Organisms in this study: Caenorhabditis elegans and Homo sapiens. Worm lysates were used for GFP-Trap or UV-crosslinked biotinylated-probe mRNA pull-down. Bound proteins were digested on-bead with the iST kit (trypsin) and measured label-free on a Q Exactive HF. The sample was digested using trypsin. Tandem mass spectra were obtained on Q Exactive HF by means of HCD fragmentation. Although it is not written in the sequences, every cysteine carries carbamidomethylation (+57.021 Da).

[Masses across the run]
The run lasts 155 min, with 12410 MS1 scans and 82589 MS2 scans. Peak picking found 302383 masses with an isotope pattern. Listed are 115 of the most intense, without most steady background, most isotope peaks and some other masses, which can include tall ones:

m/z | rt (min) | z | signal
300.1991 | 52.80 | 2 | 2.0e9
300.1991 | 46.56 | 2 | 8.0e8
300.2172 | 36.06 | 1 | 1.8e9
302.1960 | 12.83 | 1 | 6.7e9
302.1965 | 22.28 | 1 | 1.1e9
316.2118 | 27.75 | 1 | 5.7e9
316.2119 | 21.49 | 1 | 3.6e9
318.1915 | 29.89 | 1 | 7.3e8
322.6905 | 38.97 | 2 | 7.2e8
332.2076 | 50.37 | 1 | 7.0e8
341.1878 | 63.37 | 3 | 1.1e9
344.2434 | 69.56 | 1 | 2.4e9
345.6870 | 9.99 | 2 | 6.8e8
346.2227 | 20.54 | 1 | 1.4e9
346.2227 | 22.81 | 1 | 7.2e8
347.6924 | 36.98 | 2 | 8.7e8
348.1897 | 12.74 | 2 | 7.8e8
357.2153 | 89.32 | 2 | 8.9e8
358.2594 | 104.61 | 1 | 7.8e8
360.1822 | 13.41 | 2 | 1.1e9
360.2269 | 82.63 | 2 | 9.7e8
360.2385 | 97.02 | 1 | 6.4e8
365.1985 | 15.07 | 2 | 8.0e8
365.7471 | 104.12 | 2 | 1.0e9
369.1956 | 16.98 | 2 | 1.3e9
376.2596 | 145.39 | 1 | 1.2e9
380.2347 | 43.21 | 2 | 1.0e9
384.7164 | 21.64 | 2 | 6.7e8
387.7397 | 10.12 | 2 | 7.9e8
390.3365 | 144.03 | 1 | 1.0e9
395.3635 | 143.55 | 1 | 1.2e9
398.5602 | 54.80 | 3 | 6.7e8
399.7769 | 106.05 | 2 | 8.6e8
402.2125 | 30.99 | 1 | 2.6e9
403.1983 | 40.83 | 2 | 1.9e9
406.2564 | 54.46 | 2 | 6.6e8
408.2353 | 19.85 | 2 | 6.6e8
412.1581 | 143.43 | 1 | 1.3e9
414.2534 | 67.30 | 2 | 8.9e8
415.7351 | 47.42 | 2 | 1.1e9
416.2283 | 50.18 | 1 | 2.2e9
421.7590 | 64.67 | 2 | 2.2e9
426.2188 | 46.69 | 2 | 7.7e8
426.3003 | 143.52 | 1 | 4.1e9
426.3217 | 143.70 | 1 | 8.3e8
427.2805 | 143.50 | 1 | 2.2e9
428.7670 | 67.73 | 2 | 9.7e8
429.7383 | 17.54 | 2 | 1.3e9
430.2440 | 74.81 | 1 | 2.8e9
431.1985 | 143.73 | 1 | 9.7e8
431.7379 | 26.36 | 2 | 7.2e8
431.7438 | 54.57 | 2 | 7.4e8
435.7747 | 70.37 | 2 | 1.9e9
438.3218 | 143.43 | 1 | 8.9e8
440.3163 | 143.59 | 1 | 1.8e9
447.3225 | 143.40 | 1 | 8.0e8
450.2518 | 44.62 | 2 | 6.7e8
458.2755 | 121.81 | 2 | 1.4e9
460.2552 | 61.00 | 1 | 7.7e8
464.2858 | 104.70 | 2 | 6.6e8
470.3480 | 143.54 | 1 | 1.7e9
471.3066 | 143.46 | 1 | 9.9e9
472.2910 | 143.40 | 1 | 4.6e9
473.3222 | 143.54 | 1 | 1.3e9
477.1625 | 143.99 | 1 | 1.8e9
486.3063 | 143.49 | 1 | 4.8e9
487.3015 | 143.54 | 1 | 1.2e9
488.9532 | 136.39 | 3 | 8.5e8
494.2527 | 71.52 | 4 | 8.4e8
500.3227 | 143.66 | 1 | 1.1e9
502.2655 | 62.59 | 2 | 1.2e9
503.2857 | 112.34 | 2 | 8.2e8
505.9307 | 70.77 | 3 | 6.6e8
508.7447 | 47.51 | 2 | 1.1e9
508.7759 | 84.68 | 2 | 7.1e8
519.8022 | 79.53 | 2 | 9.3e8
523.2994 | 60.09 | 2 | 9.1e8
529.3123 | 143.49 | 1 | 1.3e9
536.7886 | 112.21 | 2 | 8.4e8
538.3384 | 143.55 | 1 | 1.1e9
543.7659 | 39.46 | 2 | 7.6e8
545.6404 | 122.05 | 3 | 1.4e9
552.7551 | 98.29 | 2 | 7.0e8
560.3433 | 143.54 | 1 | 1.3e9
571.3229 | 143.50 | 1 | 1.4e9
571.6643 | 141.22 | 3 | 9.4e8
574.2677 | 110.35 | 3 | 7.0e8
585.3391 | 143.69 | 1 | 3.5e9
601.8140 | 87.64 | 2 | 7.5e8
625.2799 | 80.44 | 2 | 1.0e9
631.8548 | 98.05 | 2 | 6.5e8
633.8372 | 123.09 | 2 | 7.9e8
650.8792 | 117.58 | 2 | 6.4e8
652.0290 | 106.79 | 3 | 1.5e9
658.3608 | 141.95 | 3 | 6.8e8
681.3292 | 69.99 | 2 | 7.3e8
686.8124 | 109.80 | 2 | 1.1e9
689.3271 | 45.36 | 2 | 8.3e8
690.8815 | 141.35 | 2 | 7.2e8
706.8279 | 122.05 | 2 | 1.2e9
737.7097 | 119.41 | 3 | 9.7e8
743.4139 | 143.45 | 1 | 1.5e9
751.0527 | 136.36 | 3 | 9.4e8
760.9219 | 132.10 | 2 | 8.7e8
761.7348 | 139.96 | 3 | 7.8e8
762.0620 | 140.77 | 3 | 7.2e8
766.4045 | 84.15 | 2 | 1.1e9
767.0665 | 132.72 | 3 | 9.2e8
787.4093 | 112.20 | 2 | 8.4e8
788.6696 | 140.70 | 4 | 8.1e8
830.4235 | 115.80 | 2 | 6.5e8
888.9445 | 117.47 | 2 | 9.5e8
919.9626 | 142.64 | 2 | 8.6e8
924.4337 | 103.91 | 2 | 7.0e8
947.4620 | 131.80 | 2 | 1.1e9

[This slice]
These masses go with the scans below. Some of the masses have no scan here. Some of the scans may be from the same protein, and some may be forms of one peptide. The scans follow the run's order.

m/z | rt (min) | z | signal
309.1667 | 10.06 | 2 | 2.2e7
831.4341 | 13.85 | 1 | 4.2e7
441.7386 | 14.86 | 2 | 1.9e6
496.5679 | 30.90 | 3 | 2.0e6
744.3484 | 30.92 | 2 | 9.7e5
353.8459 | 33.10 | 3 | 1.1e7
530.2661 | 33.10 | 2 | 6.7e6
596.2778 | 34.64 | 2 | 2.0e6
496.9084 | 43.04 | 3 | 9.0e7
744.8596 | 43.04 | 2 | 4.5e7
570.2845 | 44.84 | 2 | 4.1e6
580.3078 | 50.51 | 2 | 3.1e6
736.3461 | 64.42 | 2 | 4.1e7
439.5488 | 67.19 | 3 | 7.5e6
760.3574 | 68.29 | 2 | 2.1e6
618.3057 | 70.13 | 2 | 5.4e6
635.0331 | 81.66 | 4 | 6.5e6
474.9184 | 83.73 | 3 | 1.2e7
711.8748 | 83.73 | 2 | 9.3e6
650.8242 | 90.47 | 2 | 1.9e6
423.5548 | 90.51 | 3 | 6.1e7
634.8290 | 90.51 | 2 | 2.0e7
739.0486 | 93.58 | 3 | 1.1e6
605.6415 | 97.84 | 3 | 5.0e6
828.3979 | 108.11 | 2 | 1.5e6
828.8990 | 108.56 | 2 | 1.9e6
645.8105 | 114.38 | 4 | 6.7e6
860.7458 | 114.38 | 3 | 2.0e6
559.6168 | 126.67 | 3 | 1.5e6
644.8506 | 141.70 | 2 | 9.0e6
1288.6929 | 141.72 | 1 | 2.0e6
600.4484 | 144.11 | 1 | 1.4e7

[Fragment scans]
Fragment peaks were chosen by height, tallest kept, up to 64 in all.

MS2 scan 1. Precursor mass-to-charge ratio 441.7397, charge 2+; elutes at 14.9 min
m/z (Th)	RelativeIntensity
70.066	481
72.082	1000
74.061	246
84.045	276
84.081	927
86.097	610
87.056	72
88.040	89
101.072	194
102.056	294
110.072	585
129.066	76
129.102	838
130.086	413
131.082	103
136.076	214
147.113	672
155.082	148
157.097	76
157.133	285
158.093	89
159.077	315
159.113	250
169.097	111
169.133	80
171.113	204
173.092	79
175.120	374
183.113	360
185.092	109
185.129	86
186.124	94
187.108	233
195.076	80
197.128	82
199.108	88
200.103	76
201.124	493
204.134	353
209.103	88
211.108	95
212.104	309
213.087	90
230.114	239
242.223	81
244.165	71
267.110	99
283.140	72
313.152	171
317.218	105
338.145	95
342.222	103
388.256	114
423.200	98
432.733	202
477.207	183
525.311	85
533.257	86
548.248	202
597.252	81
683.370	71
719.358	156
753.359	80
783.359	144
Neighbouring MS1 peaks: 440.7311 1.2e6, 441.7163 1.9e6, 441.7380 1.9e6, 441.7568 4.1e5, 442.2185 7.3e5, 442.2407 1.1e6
Interpretation: EVEHAIGK (0.99)
Source protein: CID domain-containing protein 1 (cids-1, P34281)
Explained peaks: 72.08 -> V immonium | 84.05 -> E-H2O immonium | 84.08 -> K-NH3 immonium | 86.10 -> L/I immonium | 102.06 -> a1 | 110.07 -> H immonium | 129.10 -> y1-H2O | 130.09 -> y1-NH3 | 147.11 -> y1 | 186.12 -> y2-H2O | 187.11 -> y2-NH3 | 201.12 -> a2 | 204.13 -> y2 | 211.11 -> b2-H2O | 317.22 -> y3 | 338.15 -> internal EHA | 388.26 -> y4 | 432.73 -> precursor-H2O++ | 477.21 -> b4-H2O | 525.31 -> y5 | 548.25 -> b5-H2O

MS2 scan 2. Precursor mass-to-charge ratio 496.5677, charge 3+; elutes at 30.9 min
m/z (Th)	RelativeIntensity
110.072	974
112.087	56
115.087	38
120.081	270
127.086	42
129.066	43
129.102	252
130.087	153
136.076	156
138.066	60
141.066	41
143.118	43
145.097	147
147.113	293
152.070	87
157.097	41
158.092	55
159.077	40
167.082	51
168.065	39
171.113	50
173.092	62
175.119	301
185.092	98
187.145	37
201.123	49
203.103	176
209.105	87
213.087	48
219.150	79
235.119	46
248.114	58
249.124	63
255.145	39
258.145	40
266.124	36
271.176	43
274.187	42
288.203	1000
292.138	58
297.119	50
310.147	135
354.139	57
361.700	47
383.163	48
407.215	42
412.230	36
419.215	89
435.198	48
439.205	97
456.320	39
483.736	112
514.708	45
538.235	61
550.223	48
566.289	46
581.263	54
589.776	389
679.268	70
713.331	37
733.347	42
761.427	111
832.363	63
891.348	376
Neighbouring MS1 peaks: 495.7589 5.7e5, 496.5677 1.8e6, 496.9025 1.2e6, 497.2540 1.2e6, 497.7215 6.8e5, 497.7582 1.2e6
Interpretation: TAHPDEDRYDIR (0.99)
Source protein: RING-type E3 ubiquitin transferase (znf-598, A0A5K1ICF1)
Explained peaks: 110.07 -> H immonium | 112.09 -> R-NH3 immonium | 136.08 -> Y immonium | 145.10 -> a2 | 158.09 -> y1-NH3 | 173.09 -> b2 | 175.12 -> y1 | 185.09 -> internal PD-CO | 209.11 -> internal AH | 213.09 -> internal PD | 235.12 -> internal HP | 271.18 -> y2-NH3 | 288.20 -> y2 | 292.14 -> b3-H2O | 310.15 -> b3 | 361.70 -> y5++ | 419.22 -> y6++ | 435.20 -> internal DRY | 439.21 -> y10+++ | 483.74 -> y7++ | 550.22 -> internal DRYD | 566.29 -> y4 | 581.26 -> y9-NH3++ | 589.78 -> y9++

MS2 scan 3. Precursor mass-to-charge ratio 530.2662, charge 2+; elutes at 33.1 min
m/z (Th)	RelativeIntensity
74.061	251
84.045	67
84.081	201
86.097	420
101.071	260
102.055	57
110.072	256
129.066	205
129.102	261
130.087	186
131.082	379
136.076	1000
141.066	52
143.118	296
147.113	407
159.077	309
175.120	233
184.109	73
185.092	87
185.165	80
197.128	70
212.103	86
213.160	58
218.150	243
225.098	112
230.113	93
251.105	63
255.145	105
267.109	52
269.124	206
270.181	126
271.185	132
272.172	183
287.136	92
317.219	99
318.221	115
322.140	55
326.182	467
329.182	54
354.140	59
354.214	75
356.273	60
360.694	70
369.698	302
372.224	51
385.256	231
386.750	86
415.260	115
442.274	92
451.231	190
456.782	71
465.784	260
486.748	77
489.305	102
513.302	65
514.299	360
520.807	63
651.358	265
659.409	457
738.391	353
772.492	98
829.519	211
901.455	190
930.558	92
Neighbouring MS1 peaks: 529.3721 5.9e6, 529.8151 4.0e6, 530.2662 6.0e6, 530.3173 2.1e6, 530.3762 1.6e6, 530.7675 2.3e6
Interpretation: SAYSHELPR (0.99)
Source protein: Large ribosomal subunit protein uL18 (rpl-5, P49405)
Explained peaks: 84.05 -> E-H2O immonium | 86.10 -> L/I immonium | 102.06 -> E immonium | 110.07 -> H immonium | 131.08 -> a2 | 136.08 -> Y immonium | 141.07 -> b2-H2O | 159.08 -> b2 | 175.12 -> y1 | 225.10 -> internal SH | 251.11 -> internal YS | 255.15 -> y2-NH3 | 267.11 -> internal HE | 272.17 -> y2 | 322.14 -> b3 | 326.18 -> y5++ | 354.14 -> internal SHE | 360.69 -> y6-H2O++ | 369.70 -> y6++ | 385.26 -> y3 | 451.23 -> y7++ | 486.75 -> y8++ | 514.30 -> y4 | 651.36 -> y5 | 738.39 -> y6 | 901.46 -> y7

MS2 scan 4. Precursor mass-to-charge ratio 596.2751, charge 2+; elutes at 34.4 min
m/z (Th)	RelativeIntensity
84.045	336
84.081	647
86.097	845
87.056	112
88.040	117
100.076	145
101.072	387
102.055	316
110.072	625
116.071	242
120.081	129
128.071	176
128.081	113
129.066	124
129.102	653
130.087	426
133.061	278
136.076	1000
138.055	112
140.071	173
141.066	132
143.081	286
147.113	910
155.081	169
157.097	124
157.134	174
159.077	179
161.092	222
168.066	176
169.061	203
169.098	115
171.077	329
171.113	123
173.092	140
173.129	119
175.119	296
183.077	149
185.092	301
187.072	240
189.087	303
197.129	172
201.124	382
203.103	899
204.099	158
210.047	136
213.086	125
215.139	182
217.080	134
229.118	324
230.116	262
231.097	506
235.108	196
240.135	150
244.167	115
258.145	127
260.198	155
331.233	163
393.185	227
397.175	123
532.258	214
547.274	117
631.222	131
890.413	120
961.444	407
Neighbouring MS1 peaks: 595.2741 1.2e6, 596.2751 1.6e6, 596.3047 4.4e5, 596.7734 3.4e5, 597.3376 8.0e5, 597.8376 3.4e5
Interpretation: TEADEDEAALK (0.99)
Source protein: Smu-2 suppressor of mec-8 and unc-52 protein (smu-2, Q9N4U5)
Explained peaks: 84.05 -> E-H2O immonium | 84.08 -> K-NH3 immonium | 86.10 -> L/I immonium | 88.04 -> D immonium | 102.06 -> E immonium | 129.10 -> y1-H2O | 130.09 -> y1-NH3 | 147.11 -> y1 | 203.10 -> a2 | 213.09 -> b2-H2O | 231.10 -> b2 | 260.20 -> y2 | 331.23 -> y3 | 890.41 -> y8 | 961.44 -> y9

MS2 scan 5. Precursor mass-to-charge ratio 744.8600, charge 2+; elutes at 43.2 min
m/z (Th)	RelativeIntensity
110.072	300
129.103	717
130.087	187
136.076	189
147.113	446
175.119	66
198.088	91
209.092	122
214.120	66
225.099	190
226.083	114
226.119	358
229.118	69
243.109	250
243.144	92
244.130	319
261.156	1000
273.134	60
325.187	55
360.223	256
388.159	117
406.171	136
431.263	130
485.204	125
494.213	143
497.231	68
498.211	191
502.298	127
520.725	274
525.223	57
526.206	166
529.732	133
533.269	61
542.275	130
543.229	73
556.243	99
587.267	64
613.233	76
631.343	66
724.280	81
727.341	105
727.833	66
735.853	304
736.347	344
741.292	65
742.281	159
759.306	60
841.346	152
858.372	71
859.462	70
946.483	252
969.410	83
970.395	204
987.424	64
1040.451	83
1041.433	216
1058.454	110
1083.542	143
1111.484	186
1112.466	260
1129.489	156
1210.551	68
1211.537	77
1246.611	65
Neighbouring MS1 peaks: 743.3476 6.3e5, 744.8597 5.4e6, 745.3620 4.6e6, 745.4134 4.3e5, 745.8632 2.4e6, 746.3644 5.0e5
Interpretation: QNYHSEVEAAVNK (0.99)
Source protein: Ferritin (ftn-2, Q9TYS3)
Explained peaks: 110.07 -> H immonium | 129.10 -> y1-H2O | 130.09 -> y1-NH3 | 136.08 -> Y immonium | 147.11 -> y1 | 214.12 -> internal VN | 225.10 -> b2-H2O | 226.08 -> b2-NH3 | 229.12 -> internal EV | 243.11 -> b2 | 243.14 -> y2-H2O | 244.13 -> y2-NH3 | 261.16 -> y2 | 360.22 -> y3 | 388.16 -> b3-H2O | 406.17 -> b3 | 431.26 -> y4 | 485.20 -> b8-H2O++ | 494.21 -> b8++ | 502.30 -> y5 | 520.73 -> b9-H2O++ | 525.22 -> b4-H2O | 526.21 -> b4-NH3 | 529.73 -> b9++ | 533.27 -> y10-H2O++ | 542.28 -> y10++ | 543.23 -> b4 | 556.24 -> b10-H2O++ | 613.23 -> b5-NH3 | 631.34 -> y6 | 735.85 -> precursor-H2O++ | 736.35 -> precursor-NH3++ | 741.29 -> b6-H2O | 742.28 -> b6-NH3 | 759.31 -> b6 | 841.35 -> b7-NH3 | 858.37 -> b7 | 859.46 -> y8 | 946.48 -> y9 | 969.41 -> b8-H2O | 970.40 -> b8-NH3 | 987.42 -> b8 | 1040.45 -> b9-H2O | 1041.43 -> b9-NH3 | 1058.45 -> b9 | 1083.54 -> y10 | 1111.48 -> b10-H2O | 1112.47 -> b10-NH3 | 1129.49 -> b10 | 1210.55 -> b11-H2O | 1211.54 -> b11-NH3 | 1246.61 -> y11

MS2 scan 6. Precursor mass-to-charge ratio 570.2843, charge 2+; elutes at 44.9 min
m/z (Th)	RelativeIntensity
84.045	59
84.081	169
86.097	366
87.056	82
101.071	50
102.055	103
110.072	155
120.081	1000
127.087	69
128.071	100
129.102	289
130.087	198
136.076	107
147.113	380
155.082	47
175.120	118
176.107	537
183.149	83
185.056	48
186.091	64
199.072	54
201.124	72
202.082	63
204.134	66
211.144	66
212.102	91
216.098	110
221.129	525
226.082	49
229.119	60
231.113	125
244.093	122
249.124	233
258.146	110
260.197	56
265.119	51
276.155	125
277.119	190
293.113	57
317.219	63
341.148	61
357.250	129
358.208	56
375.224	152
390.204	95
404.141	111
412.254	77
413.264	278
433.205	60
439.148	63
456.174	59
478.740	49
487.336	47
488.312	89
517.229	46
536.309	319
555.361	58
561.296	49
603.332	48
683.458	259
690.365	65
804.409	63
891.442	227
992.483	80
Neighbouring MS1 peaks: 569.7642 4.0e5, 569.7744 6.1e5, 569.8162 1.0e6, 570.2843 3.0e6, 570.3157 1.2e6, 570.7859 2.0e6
Interpretation: FTSNSDIVEK (0.99)
Source protein: Spindle-defective protein 5 (spd-5, P91349)
Explained peaks: 84.05 -> E-H2O immonium | 84.08 -> K-NH3 immonium | 86.10 -> L/I immonium | 87.06 -> N immonium | 102.06 -> E immonium | 120.08 -> F immonium | 129.10 -> y1-H2O | 130.09 -> y1-NH3 | 147.11 -> y1 | 201.12 -> internal DI-CO | 202.08 -> internal SN | 221.13 -> a2 | 229.12 -> internal DI | 231.11 -> b2-H2O | 249.12 -> b2 | 258.15 -> y2-H2O | 276.16 -> y2 | 375.22 -> y3 | 404.14 -> internal SNSD | 488.31 -> y4 | 603.33 -> y5 | 690.37 -> y6 | 804.41 -> y7 | 891.44 -> y8 | 992.48 -> y9

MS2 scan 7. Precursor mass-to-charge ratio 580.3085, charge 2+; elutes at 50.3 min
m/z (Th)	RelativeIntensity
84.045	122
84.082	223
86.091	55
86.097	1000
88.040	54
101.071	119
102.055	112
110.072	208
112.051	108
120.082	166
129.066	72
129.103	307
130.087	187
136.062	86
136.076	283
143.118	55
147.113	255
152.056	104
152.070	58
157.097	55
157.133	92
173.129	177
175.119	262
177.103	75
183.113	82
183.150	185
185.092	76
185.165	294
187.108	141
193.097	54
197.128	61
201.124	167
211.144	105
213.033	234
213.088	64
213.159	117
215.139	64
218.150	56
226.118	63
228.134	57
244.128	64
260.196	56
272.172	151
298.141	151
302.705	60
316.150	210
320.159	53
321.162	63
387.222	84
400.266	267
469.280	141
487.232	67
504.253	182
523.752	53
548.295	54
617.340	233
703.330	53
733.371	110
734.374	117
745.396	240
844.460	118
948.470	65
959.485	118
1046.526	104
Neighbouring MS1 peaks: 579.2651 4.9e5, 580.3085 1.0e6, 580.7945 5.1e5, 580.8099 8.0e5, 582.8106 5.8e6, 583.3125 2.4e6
Interpretation: LSDVQINTNR (0.99)
Source protein: Spindle-defective protein 5 (spd-5, P91349)
Explained peaks: 84.05 -> Q-NH3 immonium | 86.10 -> L/I immonium | 88.04 -> D immonium | 101.07 -> Q immonium | 173.13 -> a2 | 175.12 -> y1 | 183.11 -> b2-H2O | 201.12 -> b2 | 298.14 -> b3-H2O | 316.15 -> b3 | 487.23 -> y4-NH3 | 504.25 -> y4 | 617.34 -> y5 | 745.40 -> y6 | 844.46 -> y7 | 959.49 -> y8 | 1046.53 -> y9

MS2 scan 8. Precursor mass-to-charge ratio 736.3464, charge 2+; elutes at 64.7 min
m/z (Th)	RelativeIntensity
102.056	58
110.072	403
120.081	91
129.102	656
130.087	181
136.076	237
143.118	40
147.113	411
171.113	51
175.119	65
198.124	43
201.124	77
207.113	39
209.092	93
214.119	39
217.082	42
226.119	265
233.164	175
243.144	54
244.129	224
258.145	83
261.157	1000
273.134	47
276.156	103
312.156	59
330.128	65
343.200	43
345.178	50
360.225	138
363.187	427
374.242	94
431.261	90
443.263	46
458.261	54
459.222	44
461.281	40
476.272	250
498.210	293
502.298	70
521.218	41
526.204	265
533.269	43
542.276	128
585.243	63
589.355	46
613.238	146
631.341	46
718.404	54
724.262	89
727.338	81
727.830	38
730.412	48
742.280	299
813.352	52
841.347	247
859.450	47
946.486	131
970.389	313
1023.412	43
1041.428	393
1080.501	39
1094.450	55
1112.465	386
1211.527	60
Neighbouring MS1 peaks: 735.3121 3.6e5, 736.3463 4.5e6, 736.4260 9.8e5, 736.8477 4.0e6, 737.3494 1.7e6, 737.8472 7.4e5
Compared with scan 5, this peptide measures about 17.03 Da lighter. Shared peaks include scan 5's y2, y3, y4, y5, y6, y8, y9 and y10++. Shifted by that mass: scan 5's b4 to 526.20, b6 to 742.28, b7 to 841.35, b8 to 970.39, b9 to 1041.43.
Interpretation: (pyro)-QNYHSEVEAAVNK (0.99)
Source protein: Ferritin (ftn-2, Q9TYS3)
Explained peaks: 102.06 -> E immonium | 110.07 -> H immonium | 129.10 -> y1-H2O | 130.09 -> y1-NH3 | 136.08 -> Y immonium | 143.12 -> internal AV-CO | 147.11 -> y1 | 171.11 -> internal AV | 214.12 -> internal VN | 217.08 -> internal SE | 243.14 -> y2-H2O | 244.13 -> y2-NH3 | 261.16 -> y2 | 343.20 -> y3-NH3 | 360.23 -> y3 | 431.26 -> y4 | 498.21 -> a4 | 502.30 -> y5 | 521.22 -> b9++ | 526.20 -> b4 | 533.27 -> y10-H2O++ | 542.28 -> y10++ | 585.24 -> a5 | 613.24 -> b5 | 631.34 -> y6 | 724.26 -> b6-H2O | 727.34 -> precursor-H2O++ | 727.83 -> precursor-NH3++ | 730.41 -> y7 | 742.28 -> b6 | 813.35 -> a7 | 841.35 -> b7 | 859.45 -> y8 | 946.49 -> y9 | 970.39 -> b8 | 1023.41 -> b9-H2O | 1041.43 -> b9 | 1094.45 -> b10-H2O | 1112.47 -> b10 | 1211.53 -> b11

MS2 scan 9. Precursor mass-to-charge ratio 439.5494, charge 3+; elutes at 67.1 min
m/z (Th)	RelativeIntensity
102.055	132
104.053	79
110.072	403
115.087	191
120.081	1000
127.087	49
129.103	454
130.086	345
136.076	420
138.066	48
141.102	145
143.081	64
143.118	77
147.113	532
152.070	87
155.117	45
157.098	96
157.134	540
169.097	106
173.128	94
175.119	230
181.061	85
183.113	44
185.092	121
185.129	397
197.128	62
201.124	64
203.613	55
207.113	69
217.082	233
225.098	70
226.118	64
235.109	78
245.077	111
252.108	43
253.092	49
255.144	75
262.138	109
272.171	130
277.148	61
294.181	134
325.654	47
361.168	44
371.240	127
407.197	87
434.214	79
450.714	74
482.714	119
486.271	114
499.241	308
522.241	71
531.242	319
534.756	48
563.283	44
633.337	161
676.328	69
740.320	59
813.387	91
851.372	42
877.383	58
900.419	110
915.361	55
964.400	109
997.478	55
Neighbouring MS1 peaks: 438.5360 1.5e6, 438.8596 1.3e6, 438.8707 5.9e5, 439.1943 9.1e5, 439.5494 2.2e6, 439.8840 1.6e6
Interpretation: LAAPSHW(diox)M(ox)LDK (0.85)
Source protein: Small ribosomal subunit protein eS4 (rps-4, Q9N3X2)
Explained peaks: 104.05 -> M immonium | 110.07 -> H immonium | 129.10 -> y1-H2O | 130.09 -> y1-NH3 | 147.11 -> y1 | 157.13 -> a2 | 185.13 -> b2 | 262.14 -> y2 | 450.71 -> y7-CH4SO++ | 482.71 -> y7++ | 499.24 -> y8-CH4SO++ | 522.24 -> y8-H2O++ | 531.24 -> y8++ | 676.33 -> y5-CH4SO | 740.32 -> y5 | 813.39 -> y6-CH4SO | 877.38 -> y6 | 900.42 -> y7-CH4SO | 997.48 -> y8-CH4SO

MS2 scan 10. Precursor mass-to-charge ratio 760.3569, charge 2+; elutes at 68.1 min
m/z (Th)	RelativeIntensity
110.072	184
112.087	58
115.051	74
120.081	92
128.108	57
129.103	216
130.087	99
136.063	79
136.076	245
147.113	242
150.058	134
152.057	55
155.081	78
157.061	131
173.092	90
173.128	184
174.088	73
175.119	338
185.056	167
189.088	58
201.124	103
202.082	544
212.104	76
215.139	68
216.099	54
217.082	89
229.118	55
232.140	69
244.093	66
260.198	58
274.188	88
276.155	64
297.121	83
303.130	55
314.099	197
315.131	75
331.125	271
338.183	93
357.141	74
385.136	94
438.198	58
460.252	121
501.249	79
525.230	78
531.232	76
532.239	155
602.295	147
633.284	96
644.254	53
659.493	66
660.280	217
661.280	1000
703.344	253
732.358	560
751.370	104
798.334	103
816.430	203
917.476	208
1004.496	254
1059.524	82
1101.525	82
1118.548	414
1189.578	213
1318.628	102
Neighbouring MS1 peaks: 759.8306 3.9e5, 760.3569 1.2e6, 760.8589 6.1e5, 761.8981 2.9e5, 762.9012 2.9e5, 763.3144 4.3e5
Interpretation: SNEANSTLTTYYR (0.99)
Source protein: Uncharacterized protein (CELE_T19B4.5, P91453)
Explained peaks: 112.09 -> R-NH3 immonium | 136.08 -> Y immonium | 174.09 -> a2 | 175.12 -> y1 | 185.06 -> b2-NH3 | 189.09 -> internal ST | 202.08 -> b2 | 215.14 -> internal TL | 216.10 -> internal NE-CO | 244.09 -> internal NE | 297.12 -> internal NEA-H2O | 303.13 -> a3 | 314.10 -> b3-NH3 | 315.13 -> internal NEA | 331.13 -> b3 | 338.18 -> y2 | 385.14 -> b4-NH3 | 501.25 -> y3 | 602.30 -> y4 | 703.34 -> y5 | 816.43 -> y6 | 917.48 -> y7 | 1004.50 -> y8 | 1101.53 -> y9-NH3 | 1118.55 -> y9 | 1189.58 -> y10 | 1318.63 -> y11

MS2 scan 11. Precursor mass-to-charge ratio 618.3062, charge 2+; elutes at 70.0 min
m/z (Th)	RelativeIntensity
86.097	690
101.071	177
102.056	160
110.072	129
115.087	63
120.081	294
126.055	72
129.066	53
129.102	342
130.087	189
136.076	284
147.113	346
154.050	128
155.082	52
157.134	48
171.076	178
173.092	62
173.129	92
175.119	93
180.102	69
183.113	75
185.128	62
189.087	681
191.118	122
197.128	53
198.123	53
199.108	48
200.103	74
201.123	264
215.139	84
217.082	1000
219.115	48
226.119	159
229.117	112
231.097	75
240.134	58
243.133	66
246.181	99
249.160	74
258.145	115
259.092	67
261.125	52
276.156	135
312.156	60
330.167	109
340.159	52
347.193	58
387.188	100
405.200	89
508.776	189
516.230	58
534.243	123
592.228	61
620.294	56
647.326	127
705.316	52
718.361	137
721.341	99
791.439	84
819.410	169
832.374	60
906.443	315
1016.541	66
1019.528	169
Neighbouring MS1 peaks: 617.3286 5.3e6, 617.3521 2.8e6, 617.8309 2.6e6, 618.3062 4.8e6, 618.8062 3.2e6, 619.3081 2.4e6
Interpretation: SELSTALEEEK (0.99)
Source protein: Spindle-defective protein 5 (spd-5, P91349)
Explained peaks: 86.10 -> L/I immonium | 102.06 -> E immonium | 129.10 -> y1-H2O | 130.09 -> y1-NH3 | 147.11 -> y1 | 155.08 -> internal TA-H2O | 157.13 -> internal AL-CO | 173.09 -> internal TA | 173.13 -> internal LS-CO | 183.11 -> internal LS-H2O | 185.13 -> internal AL | 189.09 -> a2 | 201.12 -> internal LS | 215.14 -> internal EL-CO | 217.08 -> b2 | 231.10 -> internal EE-CO | 243.13 -> internal EL | 258.15 -> y2-H2O | 259.09 -> internal EE | 276.16 -> y2 | 312.16 -> b3-H2O | 330.17 -> b3 | 387.19 -> y3-H2O | 405.20 -> y3 | 516.23 -> y4-H2O | 534.24 -> y4 | 647.33 -> y5 | 718.36 -> y6 | 819.41 -> y7 | 906.44 -> y8 | 1019.53 -> y9

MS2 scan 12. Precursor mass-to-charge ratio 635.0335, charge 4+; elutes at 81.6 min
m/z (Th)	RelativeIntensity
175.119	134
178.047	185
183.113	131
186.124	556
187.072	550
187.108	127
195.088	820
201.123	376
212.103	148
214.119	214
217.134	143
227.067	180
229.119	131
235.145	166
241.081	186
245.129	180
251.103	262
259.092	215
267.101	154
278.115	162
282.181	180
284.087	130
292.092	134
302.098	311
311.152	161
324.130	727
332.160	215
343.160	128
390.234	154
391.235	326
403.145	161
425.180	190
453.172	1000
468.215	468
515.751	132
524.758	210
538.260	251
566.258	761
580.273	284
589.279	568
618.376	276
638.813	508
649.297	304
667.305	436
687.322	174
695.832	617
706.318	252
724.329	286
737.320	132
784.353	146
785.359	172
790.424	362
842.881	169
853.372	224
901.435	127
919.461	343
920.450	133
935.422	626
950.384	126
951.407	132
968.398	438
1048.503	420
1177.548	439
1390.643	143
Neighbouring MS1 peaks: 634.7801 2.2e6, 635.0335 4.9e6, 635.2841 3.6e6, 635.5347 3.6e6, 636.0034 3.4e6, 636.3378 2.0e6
Interpretation: no peptide assigned

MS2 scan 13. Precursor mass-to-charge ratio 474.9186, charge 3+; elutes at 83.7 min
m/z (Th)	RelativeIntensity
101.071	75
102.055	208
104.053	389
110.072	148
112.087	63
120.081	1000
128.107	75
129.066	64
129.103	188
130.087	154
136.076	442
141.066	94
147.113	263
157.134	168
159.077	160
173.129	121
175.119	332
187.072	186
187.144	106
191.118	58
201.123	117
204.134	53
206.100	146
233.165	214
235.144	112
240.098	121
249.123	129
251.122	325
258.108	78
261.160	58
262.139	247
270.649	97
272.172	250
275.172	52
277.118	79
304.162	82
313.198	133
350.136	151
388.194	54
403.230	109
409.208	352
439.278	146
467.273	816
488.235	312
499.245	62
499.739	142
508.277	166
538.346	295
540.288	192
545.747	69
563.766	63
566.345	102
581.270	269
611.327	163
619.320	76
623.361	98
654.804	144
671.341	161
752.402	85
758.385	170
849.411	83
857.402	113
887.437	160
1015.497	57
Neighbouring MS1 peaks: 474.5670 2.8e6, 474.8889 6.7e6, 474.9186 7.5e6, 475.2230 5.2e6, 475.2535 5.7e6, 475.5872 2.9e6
Interpretation: RVGPGVGEYVFDK (0.99)
Source protein: Ferritin (ftn-2, Q9TYS3)
Explained peaks: 102.06 -> E immonium | 112.09 -> R-NH3 immonium | 120.08 -> b2-NH3++ | 129.10 -> y1-H2O | 130.09 -> y1-NH3 | 136.08 -> Y immonium | 147.11 -> y1 | 262.14 -> y2 | 313.20 -> b3 | 350.14 -> internal GEY | 409.21 -> y3 | 439.28 -> a5 | 467.27 -> b5 | 508.28 -> y4 | 538.35 -> a6 | 566.35 -> b6 | 623.36 -> b7 | 671.34 -> y5 | 752.40 -> b8 | 857.40 -> y7
Probable co-eluting peptide: MFEQEFAHVER/3 at m/z 474.89, with 175.12 -> y1 | 304.16 -> y2 | 403.23 -> y3 | 540.29 -> y4 | 611.33 -> y5 | 887.44 -> y7 | 1015.50 -> y8

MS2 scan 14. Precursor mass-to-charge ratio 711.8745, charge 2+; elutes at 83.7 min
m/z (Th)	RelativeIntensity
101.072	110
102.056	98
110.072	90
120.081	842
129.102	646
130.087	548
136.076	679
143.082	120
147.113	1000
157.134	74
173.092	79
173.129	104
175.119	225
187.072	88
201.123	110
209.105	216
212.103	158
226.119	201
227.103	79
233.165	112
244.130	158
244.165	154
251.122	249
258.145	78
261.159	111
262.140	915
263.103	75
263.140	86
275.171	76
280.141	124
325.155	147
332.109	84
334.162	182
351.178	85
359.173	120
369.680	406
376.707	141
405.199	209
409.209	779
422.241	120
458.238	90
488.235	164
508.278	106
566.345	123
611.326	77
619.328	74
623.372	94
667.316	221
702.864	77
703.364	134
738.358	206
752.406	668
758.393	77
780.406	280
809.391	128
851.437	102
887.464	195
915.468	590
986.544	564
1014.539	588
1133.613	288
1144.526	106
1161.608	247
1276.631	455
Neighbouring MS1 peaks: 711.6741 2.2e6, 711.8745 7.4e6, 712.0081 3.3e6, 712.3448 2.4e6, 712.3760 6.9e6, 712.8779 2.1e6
The same neutral mass as scan 13, at another charge and at about the same time. The peaks in common include scan 13's b6, b8, y1, y2, y3 and y4.
Interpretation: RVGPGVGEYVFDK (0.99)
Source protein: Ferritin (ftn-2, Q9TYS3)
Explained peaks: 102.06 -> E immonium | 120.08 -> F immonium | 129.10 -> y1-H2O | 130.09 -> y1-NH3 | 136.08 -> Y immonium | 147.11 -> y1 | 187.07 -> internal GE | 212.10 -> internal GPG | 244.13 -> y2-H2O | 262.14 -> y2 | 263.10 -> internal FD | 263.14 -> internal YV | 376.71 -> b8++ | 409.21 -> y3 | 458.24 -> b9++ | 508.28 -> y4 | 566.35 -> b6 | 702.86 -> precursor-H2O++ | 703.36 -> precursor-NH3++ | 752.41 -> b8 | 915.47 -> b9 | 986.54 -> a10 | 1014.54 -> b10 | 1133.61 -> a11 | 1161.61 -> b11 | 1276.63 -> b12

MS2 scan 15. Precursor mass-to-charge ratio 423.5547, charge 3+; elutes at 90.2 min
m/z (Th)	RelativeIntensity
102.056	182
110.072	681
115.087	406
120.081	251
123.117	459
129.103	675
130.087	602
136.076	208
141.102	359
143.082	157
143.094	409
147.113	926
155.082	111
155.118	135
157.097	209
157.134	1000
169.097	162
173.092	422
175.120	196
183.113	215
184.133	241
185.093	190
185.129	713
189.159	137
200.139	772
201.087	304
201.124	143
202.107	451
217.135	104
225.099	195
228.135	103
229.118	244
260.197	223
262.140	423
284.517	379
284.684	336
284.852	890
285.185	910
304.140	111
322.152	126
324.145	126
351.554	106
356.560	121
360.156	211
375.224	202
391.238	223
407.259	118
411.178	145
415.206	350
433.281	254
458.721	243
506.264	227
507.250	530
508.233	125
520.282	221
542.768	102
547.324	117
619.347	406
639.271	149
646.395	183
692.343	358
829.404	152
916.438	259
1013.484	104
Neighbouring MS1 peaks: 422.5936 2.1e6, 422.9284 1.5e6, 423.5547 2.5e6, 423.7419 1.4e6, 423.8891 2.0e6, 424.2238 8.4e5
Compared with scan 9, this peptide measures about 47.98 Da lighter. Recurring here: scan 9's b2, y1 and y2. Shifted by that mass, divided by the ion's charge: scan 9's y5 to 692.34, y6 to 829.40, y7++ to 458.72, y8++ to 507.25.
Interpretation: LAAPSHWMLDK (0.99)
Source protein: Small ribosomal subunit protein eS4 (rps-4, Q9N3X2)
Explained peaks: 110.07 -> H immonium | 129.10 -> y1-H2O | 130.09 -> y1-NH3 | 147.11 -> y1 | 157.13 -> a2 | 185.13 -> b2 | 262.14 -> y2 | 304.14 -> internal PSH-H2O | 322.15 -> internal PSH | 360.16 -> internal MLD | 375.22 -> y3 | 411.18 -> internal SHW | 415.21 -> y6++ | 458.72 -> y7++ | 506.26 -> y4 | 507.25 -> y8++ | 508.23 -> internal PSHW | 542.77 -> y9++ | 639.27 -> internal PSHWM | 692.34 -> y5 | 829.40 -> y6 | 916.44 -> y7 | 1013.48 -> y8

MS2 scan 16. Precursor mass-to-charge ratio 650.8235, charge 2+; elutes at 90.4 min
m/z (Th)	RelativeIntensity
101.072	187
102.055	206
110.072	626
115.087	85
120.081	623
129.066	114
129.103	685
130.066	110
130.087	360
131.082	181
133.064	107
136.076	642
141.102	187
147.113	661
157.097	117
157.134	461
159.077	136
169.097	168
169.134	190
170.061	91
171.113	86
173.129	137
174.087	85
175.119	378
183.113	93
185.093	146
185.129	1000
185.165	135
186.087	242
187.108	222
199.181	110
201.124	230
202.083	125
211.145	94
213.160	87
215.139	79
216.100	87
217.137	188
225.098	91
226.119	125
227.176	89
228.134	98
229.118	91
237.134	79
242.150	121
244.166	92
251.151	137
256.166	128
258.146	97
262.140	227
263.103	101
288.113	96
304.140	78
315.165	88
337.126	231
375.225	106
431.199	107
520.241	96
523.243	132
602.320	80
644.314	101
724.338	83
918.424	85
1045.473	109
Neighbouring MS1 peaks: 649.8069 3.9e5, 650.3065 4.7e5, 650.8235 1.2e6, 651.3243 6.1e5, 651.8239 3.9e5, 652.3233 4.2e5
Relative to scan 9, this peptide measures about 15.99 Da lighter. Recurring here: scan 9's b2, y1 and y2. Moved by the same mass, divided by the ion's charge: scan 9's y5 to 724.34, y8++ to 523.24.
Interpretation: LAAPSHWM(diox)LDK (0.70); LAAPSHW(diox)MLDK (0.20)
Source protein: Small ribosomal subunit protein eS4 (rps-4, Q9N3X2)
Explained peaks (best match): 110.07 -> H immonium | 129.10 -> y1-H2O | 130.09 -> y1-NH3 | 147.11 -> y1 | 157.13 -> a2 | 185.13 -> b2 | 256.17 -> b3 | 262.14 -> y2 | 375.23 -> y3 | 431.20 -> y6++ | 520.24 -> y4-H2O | 523.24 -> y8++ | 724.34 -> y5 | 1045.47 -> y8

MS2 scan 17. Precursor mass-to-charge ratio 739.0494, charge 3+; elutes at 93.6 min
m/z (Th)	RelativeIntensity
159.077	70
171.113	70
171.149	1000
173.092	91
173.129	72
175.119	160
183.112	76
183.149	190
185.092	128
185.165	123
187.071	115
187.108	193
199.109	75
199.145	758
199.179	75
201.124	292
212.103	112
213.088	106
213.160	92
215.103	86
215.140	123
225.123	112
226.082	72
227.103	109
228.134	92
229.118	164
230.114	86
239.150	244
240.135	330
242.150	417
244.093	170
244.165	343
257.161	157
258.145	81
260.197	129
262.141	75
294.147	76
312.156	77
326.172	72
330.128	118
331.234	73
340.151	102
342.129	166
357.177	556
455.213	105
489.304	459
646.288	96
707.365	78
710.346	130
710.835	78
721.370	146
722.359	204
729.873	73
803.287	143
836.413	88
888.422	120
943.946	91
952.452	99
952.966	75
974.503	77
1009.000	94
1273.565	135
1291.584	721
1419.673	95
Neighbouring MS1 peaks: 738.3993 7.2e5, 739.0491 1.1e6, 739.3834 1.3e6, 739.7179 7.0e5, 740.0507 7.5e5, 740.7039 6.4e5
Interpretation: VVLQDIQKPENDEW(diox)GTALK (0.90)
Source protein: Ferritin (ftn-2, Q9TYS3)
Explained peaks: 171.15 -> a2 | 199.15 -> b2 | 212.10 -> internal GTA-H2O | 230.11 -> internal GTA | 260.20 -> y2 | 331.23 -> y3 | 357.18 -> internal LQD | 489.30 -> y5 | 646.29 -> y11++ | 707.37 -> y6 | 710.35 -> y12++ | 803.29 -> internal PENDEW(diox) | 836.41 -> y7 | 888.42 -> y15++ | 943.95 -> y16-NH3++ | 952.45 -> y16++ | 1009.00 -> y17++ | 1273.57 -> y11-H2O | 1291.58 -> y11 | 1419.67 -> y12

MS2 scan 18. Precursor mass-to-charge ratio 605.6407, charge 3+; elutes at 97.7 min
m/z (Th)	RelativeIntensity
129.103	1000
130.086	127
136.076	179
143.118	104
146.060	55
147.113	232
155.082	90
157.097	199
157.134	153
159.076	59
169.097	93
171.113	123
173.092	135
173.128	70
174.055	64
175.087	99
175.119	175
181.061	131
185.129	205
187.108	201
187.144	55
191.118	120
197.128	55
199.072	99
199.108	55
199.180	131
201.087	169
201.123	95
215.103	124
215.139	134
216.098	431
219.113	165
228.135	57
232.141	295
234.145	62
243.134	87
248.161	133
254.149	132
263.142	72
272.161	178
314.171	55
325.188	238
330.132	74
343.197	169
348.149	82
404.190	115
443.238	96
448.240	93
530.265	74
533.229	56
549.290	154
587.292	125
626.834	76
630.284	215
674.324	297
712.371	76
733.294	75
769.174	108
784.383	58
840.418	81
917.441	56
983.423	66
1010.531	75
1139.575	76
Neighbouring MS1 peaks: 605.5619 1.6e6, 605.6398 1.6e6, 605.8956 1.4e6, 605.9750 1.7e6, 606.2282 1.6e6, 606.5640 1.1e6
Interpretation: SQFAELEANLHQVNSK (0.90)
Source protein: Spindle-defective protein 5 (spd-5, P91349)
Explained peaks: 129.10 -> y1-H2O | 130.09 -> y1-NH3 | 147.11 -> y1 | 199.07 -> b2-NH3 | 216.10 -> b2 | 234.15 -> y2 | 626.83 -> y11++ | 712.37 -> y6 | 1010.53 -> y9 | 1139.58 -> y10

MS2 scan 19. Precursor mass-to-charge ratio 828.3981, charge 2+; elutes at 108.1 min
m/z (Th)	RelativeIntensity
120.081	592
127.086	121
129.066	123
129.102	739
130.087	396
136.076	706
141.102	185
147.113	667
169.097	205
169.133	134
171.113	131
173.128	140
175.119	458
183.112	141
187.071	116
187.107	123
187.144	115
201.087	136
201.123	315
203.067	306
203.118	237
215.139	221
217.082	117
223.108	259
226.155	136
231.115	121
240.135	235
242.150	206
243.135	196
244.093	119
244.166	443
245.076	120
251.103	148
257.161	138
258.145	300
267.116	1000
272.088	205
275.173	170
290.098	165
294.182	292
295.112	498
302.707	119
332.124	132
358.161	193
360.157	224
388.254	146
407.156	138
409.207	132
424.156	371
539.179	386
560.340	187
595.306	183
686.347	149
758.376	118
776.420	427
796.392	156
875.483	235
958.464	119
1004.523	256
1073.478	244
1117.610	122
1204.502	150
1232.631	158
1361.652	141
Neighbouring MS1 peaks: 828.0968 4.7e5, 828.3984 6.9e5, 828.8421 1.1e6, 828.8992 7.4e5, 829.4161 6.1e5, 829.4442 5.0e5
Interpretation: M(ox)FEDLEVSEATLQK (0.99)
Source protein: Spindle-defective protein 5 (spd-5, P91349)
Explained peaks: 120.08 -> F immonium | 129.10 -> y1-H2O | 130.09 -> y1-NH3 | 147.11 -> y1 | 231.12 -> b2-CH4SO | 257.16 -> y2-H2O | 258.15 -> y2-NH3 | 267.12 -> a2 | 275.17 -> y2 | 295.11 -> b2 | 358.16 -> internal EDL | 360.16 -> b3-CH4SO | 388.25 -> y3 | 424.16 -> b3 | 539.18 -> b4 | 560.34 -> y5 | 776.42 -> y7 | 796.39 -> precursor-CH4SO++ | 875.48 -> y8 | 1004.52 -> y9 | 1117.61 -> y10 | 1232.63 -> y11
Probable co-eluting peptide: SDSYMDAEYSVDFK/2 at m/z 828.84, with 203.07 -> b2 | 290.10 -> b3 | 294.18 -> y2 | 409.21 -> y3 | 595.31 -> y5 | 758.38 -> y6 | 1073.48 -> y9

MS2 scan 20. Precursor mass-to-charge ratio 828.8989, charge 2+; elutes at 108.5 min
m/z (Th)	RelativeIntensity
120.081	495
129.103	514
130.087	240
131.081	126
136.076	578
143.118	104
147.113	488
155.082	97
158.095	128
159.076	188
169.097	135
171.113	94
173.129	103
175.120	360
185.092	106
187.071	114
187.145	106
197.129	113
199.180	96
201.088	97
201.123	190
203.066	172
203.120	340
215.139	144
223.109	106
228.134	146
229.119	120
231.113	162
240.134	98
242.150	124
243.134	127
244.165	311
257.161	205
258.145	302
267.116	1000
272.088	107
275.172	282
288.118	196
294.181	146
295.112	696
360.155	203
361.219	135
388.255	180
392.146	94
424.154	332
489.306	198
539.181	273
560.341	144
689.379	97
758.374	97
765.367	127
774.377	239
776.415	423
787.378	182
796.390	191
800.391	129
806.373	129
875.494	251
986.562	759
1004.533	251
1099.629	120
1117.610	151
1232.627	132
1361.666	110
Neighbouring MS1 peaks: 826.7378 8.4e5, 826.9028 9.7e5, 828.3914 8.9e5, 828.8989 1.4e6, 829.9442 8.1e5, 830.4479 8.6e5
Interpretation: M(ox)FEDLEVSEATLQK via the M+1 peak (0.99)
Source protein: Spindle-defective protein 5 (spd-5, P91349)
Explained peaks: 120.08 -> F immonium | 129.10 -> y1-H2O | 130.09 -> y1-NH3 | 147.11 -> y1 | 187.15 -> internal TL-CO | 197.13 -> internal TL-H2O | 201.09 -> internal EA | 201.12 -> internal DL-CO | 215.14 -> internal TL | 229.12 -> internal DL | 231.11 -> b2-CH4SO | 242.15 -> internal LQ | 243.13 -> internal LE | 257.16 -> y2-H2O | 258.15 -> y2-NH3 | 267.12 -> a2 | 275.17 -> y2 | 288.12 -> internal SEA | 295.11 -> b2 | 360.16 -> b3-CH4SO | 388.26 -> y3 | 392.15 -> internal FED | 424.15 -> b3 | 489.31 -> y4 | 539.18 -> b4 | 560.34 -> y5 | 689.38 -> y6 | 776.42 -> y7 | 1004.53 -> y9 | 1117.61 -> y10 | 1232.63 -> y11

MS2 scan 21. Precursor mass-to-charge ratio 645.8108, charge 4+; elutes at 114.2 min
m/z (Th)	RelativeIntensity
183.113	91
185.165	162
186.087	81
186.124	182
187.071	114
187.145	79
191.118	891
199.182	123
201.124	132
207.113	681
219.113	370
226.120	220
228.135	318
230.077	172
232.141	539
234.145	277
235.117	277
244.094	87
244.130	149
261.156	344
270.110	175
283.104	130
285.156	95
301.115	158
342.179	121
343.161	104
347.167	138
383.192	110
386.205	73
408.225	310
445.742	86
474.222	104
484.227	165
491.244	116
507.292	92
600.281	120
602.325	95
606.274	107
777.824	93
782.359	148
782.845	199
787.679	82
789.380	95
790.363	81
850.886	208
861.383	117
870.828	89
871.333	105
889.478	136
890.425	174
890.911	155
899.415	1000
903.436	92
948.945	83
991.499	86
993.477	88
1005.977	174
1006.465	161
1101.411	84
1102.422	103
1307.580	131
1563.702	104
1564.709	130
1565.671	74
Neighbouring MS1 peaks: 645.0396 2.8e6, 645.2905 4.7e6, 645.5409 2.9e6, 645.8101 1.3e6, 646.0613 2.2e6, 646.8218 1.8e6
Interpretation: GVADGGINVPHSESRFFGFDQESK (0.90)
Source protein: Large ribosomal subunit protein uL18 (rpl-5, P49405)
Explained peaks: 228.14 -> b3 | 230.08 -> internal DGG | 234.15 -> y2 | 244.09 -> internal ADG | 285.16 -> internal GIN | 301.12 -> internal ADGG | 342.18 -> internal GGIN | 343.16 -> b4 | 474.22 -> y4-NH3 | 491.24 -> y4 | 606.27 -> y5 | 782.36 -> y13++ | 850.89 -> y14++ | 890.91 -> y15-NH3++ | 899.42 -> y15++ | 948.95 -> y16++ | 1005.98 -> y17++ | 1563.70 -> y13 | 1564.71 -> y13 isotope

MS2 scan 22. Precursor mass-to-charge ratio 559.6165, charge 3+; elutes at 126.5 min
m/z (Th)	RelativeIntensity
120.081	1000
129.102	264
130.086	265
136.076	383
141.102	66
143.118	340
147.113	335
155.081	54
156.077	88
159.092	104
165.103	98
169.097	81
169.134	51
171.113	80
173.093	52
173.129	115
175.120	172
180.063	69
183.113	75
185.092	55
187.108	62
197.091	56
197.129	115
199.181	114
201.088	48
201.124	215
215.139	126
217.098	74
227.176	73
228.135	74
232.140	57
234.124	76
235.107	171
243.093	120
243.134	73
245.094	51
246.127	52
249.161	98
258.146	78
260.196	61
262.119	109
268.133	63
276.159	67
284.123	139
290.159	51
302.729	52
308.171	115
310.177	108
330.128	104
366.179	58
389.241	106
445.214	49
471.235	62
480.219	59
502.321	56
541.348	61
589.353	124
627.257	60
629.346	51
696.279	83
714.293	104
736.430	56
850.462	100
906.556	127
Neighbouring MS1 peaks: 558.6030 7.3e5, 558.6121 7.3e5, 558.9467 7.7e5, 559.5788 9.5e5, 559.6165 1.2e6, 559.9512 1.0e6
Interpretation: DLHNM(ox)SLNFSILEK (0.99)
Source protein: Spindle-defective protein 5 (spd-5, P91349)
Explained peaks: 120.08 -> F immonium | 129.10 -> y1-H2O | 130.09 -> y1-NH3 | 147.11 -> y1 | 201.12 -> a2 | 258.15 -> y2-H2O | 276.16 -> y2 | 366.18 -> b3 | 389.24 -> y3 | 480.22 -> b4 | 502.32 -> y4 | 589.35 -> y5 | 627.26 -> b5 | 696.28 -> b6-H2O | 714.29 -> b6 | 736.43 -> y6 | 850.46 -> y7

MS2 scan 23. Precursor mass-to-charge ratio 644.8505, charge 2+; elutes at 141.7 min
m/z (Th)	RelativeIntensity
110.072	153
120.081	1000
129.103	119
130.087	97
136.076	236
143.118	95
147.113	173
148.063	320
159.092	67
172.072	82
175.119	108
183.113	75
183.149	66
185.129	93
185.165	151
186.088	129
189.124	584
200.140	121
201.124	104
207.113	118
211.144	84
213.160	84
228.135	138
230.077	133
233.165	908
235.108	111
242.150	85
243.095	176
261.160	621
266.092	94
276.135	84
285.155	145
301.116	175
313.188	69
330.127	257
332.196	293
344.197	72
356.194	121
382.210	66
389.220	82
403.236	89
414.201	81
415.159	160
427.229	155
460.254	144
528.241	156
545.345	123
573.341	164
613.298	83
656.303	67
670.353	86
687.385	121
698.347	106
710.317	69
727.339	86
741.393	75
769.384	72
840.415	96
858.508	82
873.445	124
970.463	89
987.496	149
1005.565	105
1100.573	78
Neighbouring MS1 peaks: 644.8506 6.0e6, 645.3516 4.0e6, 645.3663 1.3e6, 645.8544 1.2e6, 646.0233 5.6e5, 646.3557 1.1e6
Interpretation: FLAAGLNADNLVA (0.99)
Source protein: Large ribosomal subunit protein uL18 (rpl-5, P49405)
Explained peaks: 120.08 -> F immonium | 185.13 -> internal LA | 185.17 -> internal LV-CO | 186.09 -> internal NA | 189.12 -> y2 | 200.14 -> internal LN-CO | 213.16 -> internal LV | 228.14 -> internal LN | 230.08 -> internal DN | 233.17 -> a2 | 242.15 -> internal AGL | 261.16 -> b2 | 285.16 -> internal GLN | 301.12 -> internal NAD | 313.19 -> internal LAAG | 332.20 -> b3 | 356.19 -> internal AGLN | 403.24 -> b4 | 414.20 -> internal LNAD | 415.16 -> internal NADN | 460.25 -> b5 | 545.35 -> a6 | 573.34 -> b6 | 670.35 -> b7-NH3 | 687.39 -> b7 | 698.35 -> y7-H2O | 741.39 -> b8-NH3 | 873.45 -> b9 | 970.46 -> b10-NH3 | 987.50 -> b10 | 1100.57 -> b11

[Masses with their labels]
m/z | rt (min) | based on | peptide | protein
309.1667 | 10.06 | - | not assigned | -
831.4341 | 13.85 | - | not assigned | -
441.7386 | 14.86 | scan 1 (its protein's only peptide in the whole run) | EVEHAIGK | cids-1 (rests on one peptide)
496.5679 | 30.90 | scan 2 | TAHPDEDRYDIR | znf-598
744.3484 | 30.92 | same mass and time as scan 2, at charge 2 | TAHPDEDRYDIR | znf-598
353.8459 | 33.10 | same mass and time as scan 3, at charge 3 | SAYSHELPR | rpl-5
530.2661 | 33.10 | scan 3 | SAYSHELPR | rpl-5
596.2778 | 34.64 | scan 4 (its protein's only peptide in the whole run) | TEADEDEAALK | smu-2 (rests on one peptide)
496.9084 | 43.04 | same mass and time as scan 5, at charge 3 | QNYHSEVEAAVNK | ftn-2
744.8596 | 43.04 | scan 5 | QNYHSEVEAAVNK | ftn-2
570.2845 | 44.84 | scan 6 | FTSNSDIVEK | spd-5
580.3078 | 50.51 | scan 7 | LSDVQINTNR | spd-5
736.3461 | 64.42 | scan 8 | (pyro)-QNYHSEVEAAVNK | ftn-2
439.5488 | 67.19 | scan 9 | LAAPSHW(diox)M(ox)LDK | rps-4
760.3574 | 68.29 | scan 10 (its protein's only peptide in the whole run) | SNEANSTLTTYYR | Uncharacterized protein (P91453) (rests on one peptide)
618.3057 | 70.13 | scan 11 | SELSTALEEEK | spd-5
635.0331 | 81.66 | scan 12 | not assigned | -
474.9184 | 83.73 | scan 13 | RVGPGVGEYVFDK | ftn-2
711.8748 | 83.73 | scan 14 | RVGPGVGEYVFDK | ftn-2
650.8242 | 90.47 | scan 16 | LAAPSHWM(diox)LDK (site uncertain) | rps-4
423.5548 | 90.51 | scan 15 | LAAPSHWMLDK | rps-4
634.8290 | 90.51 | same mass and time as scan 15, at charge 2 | LAAPSHWMLDK | rps-4
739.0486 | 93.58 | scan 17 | VVLQDIQKPENDEW(diox)GTALK | ftn-2
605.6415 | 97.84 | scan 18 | SQFAELEANLHQVNSK | spd-5
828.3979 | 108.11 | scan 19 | M(ox)FEDLEVSEATLQK | spd-5
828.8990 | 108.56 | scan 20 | M(ox)FEDLEVSEATLQK via the M+1 peak | spd-5
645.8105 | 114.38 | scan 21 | GVADGGINVPHSESRFFGFDQESK | rpl-5
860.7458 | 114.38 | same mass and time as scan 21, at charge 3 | GVADGGINVPHSESRFFGFDQESK | rpl-5
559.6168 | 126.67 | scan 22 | DLHNM(ox)SLNFSILEK | spd-5
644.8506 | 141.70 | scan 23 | FLAAGLNADNLVA | rpl-5
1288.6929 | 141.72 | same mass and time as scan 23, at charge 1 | FLAAGLNADNLVA | rpl-5
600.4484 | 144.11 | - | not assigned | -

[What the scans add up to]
- Scans 3, 21 and 23: 3 peptides of Large ribosomal subunit protein uL18 (rpl-5, P49405). These scans cover residues 77-85, 164-187 and 225-237 of its 293 residues.
- Scans 5, 8, 13, 14 and 17: 3 peptides of Ferritin (ftn-2, Q9TYS3). These scans cover residues 6-18, 76-94 and 153-165 of its 170 residues.
- Scans 6, 7, 11, 18, 19, 20 and 22: 6 peptides of Spindle-defective protein 5 (spd-5, P91349). These scans cover residues 644-657, 695-704, 735-758, 768-783 and 852-862 of its 1198 residues.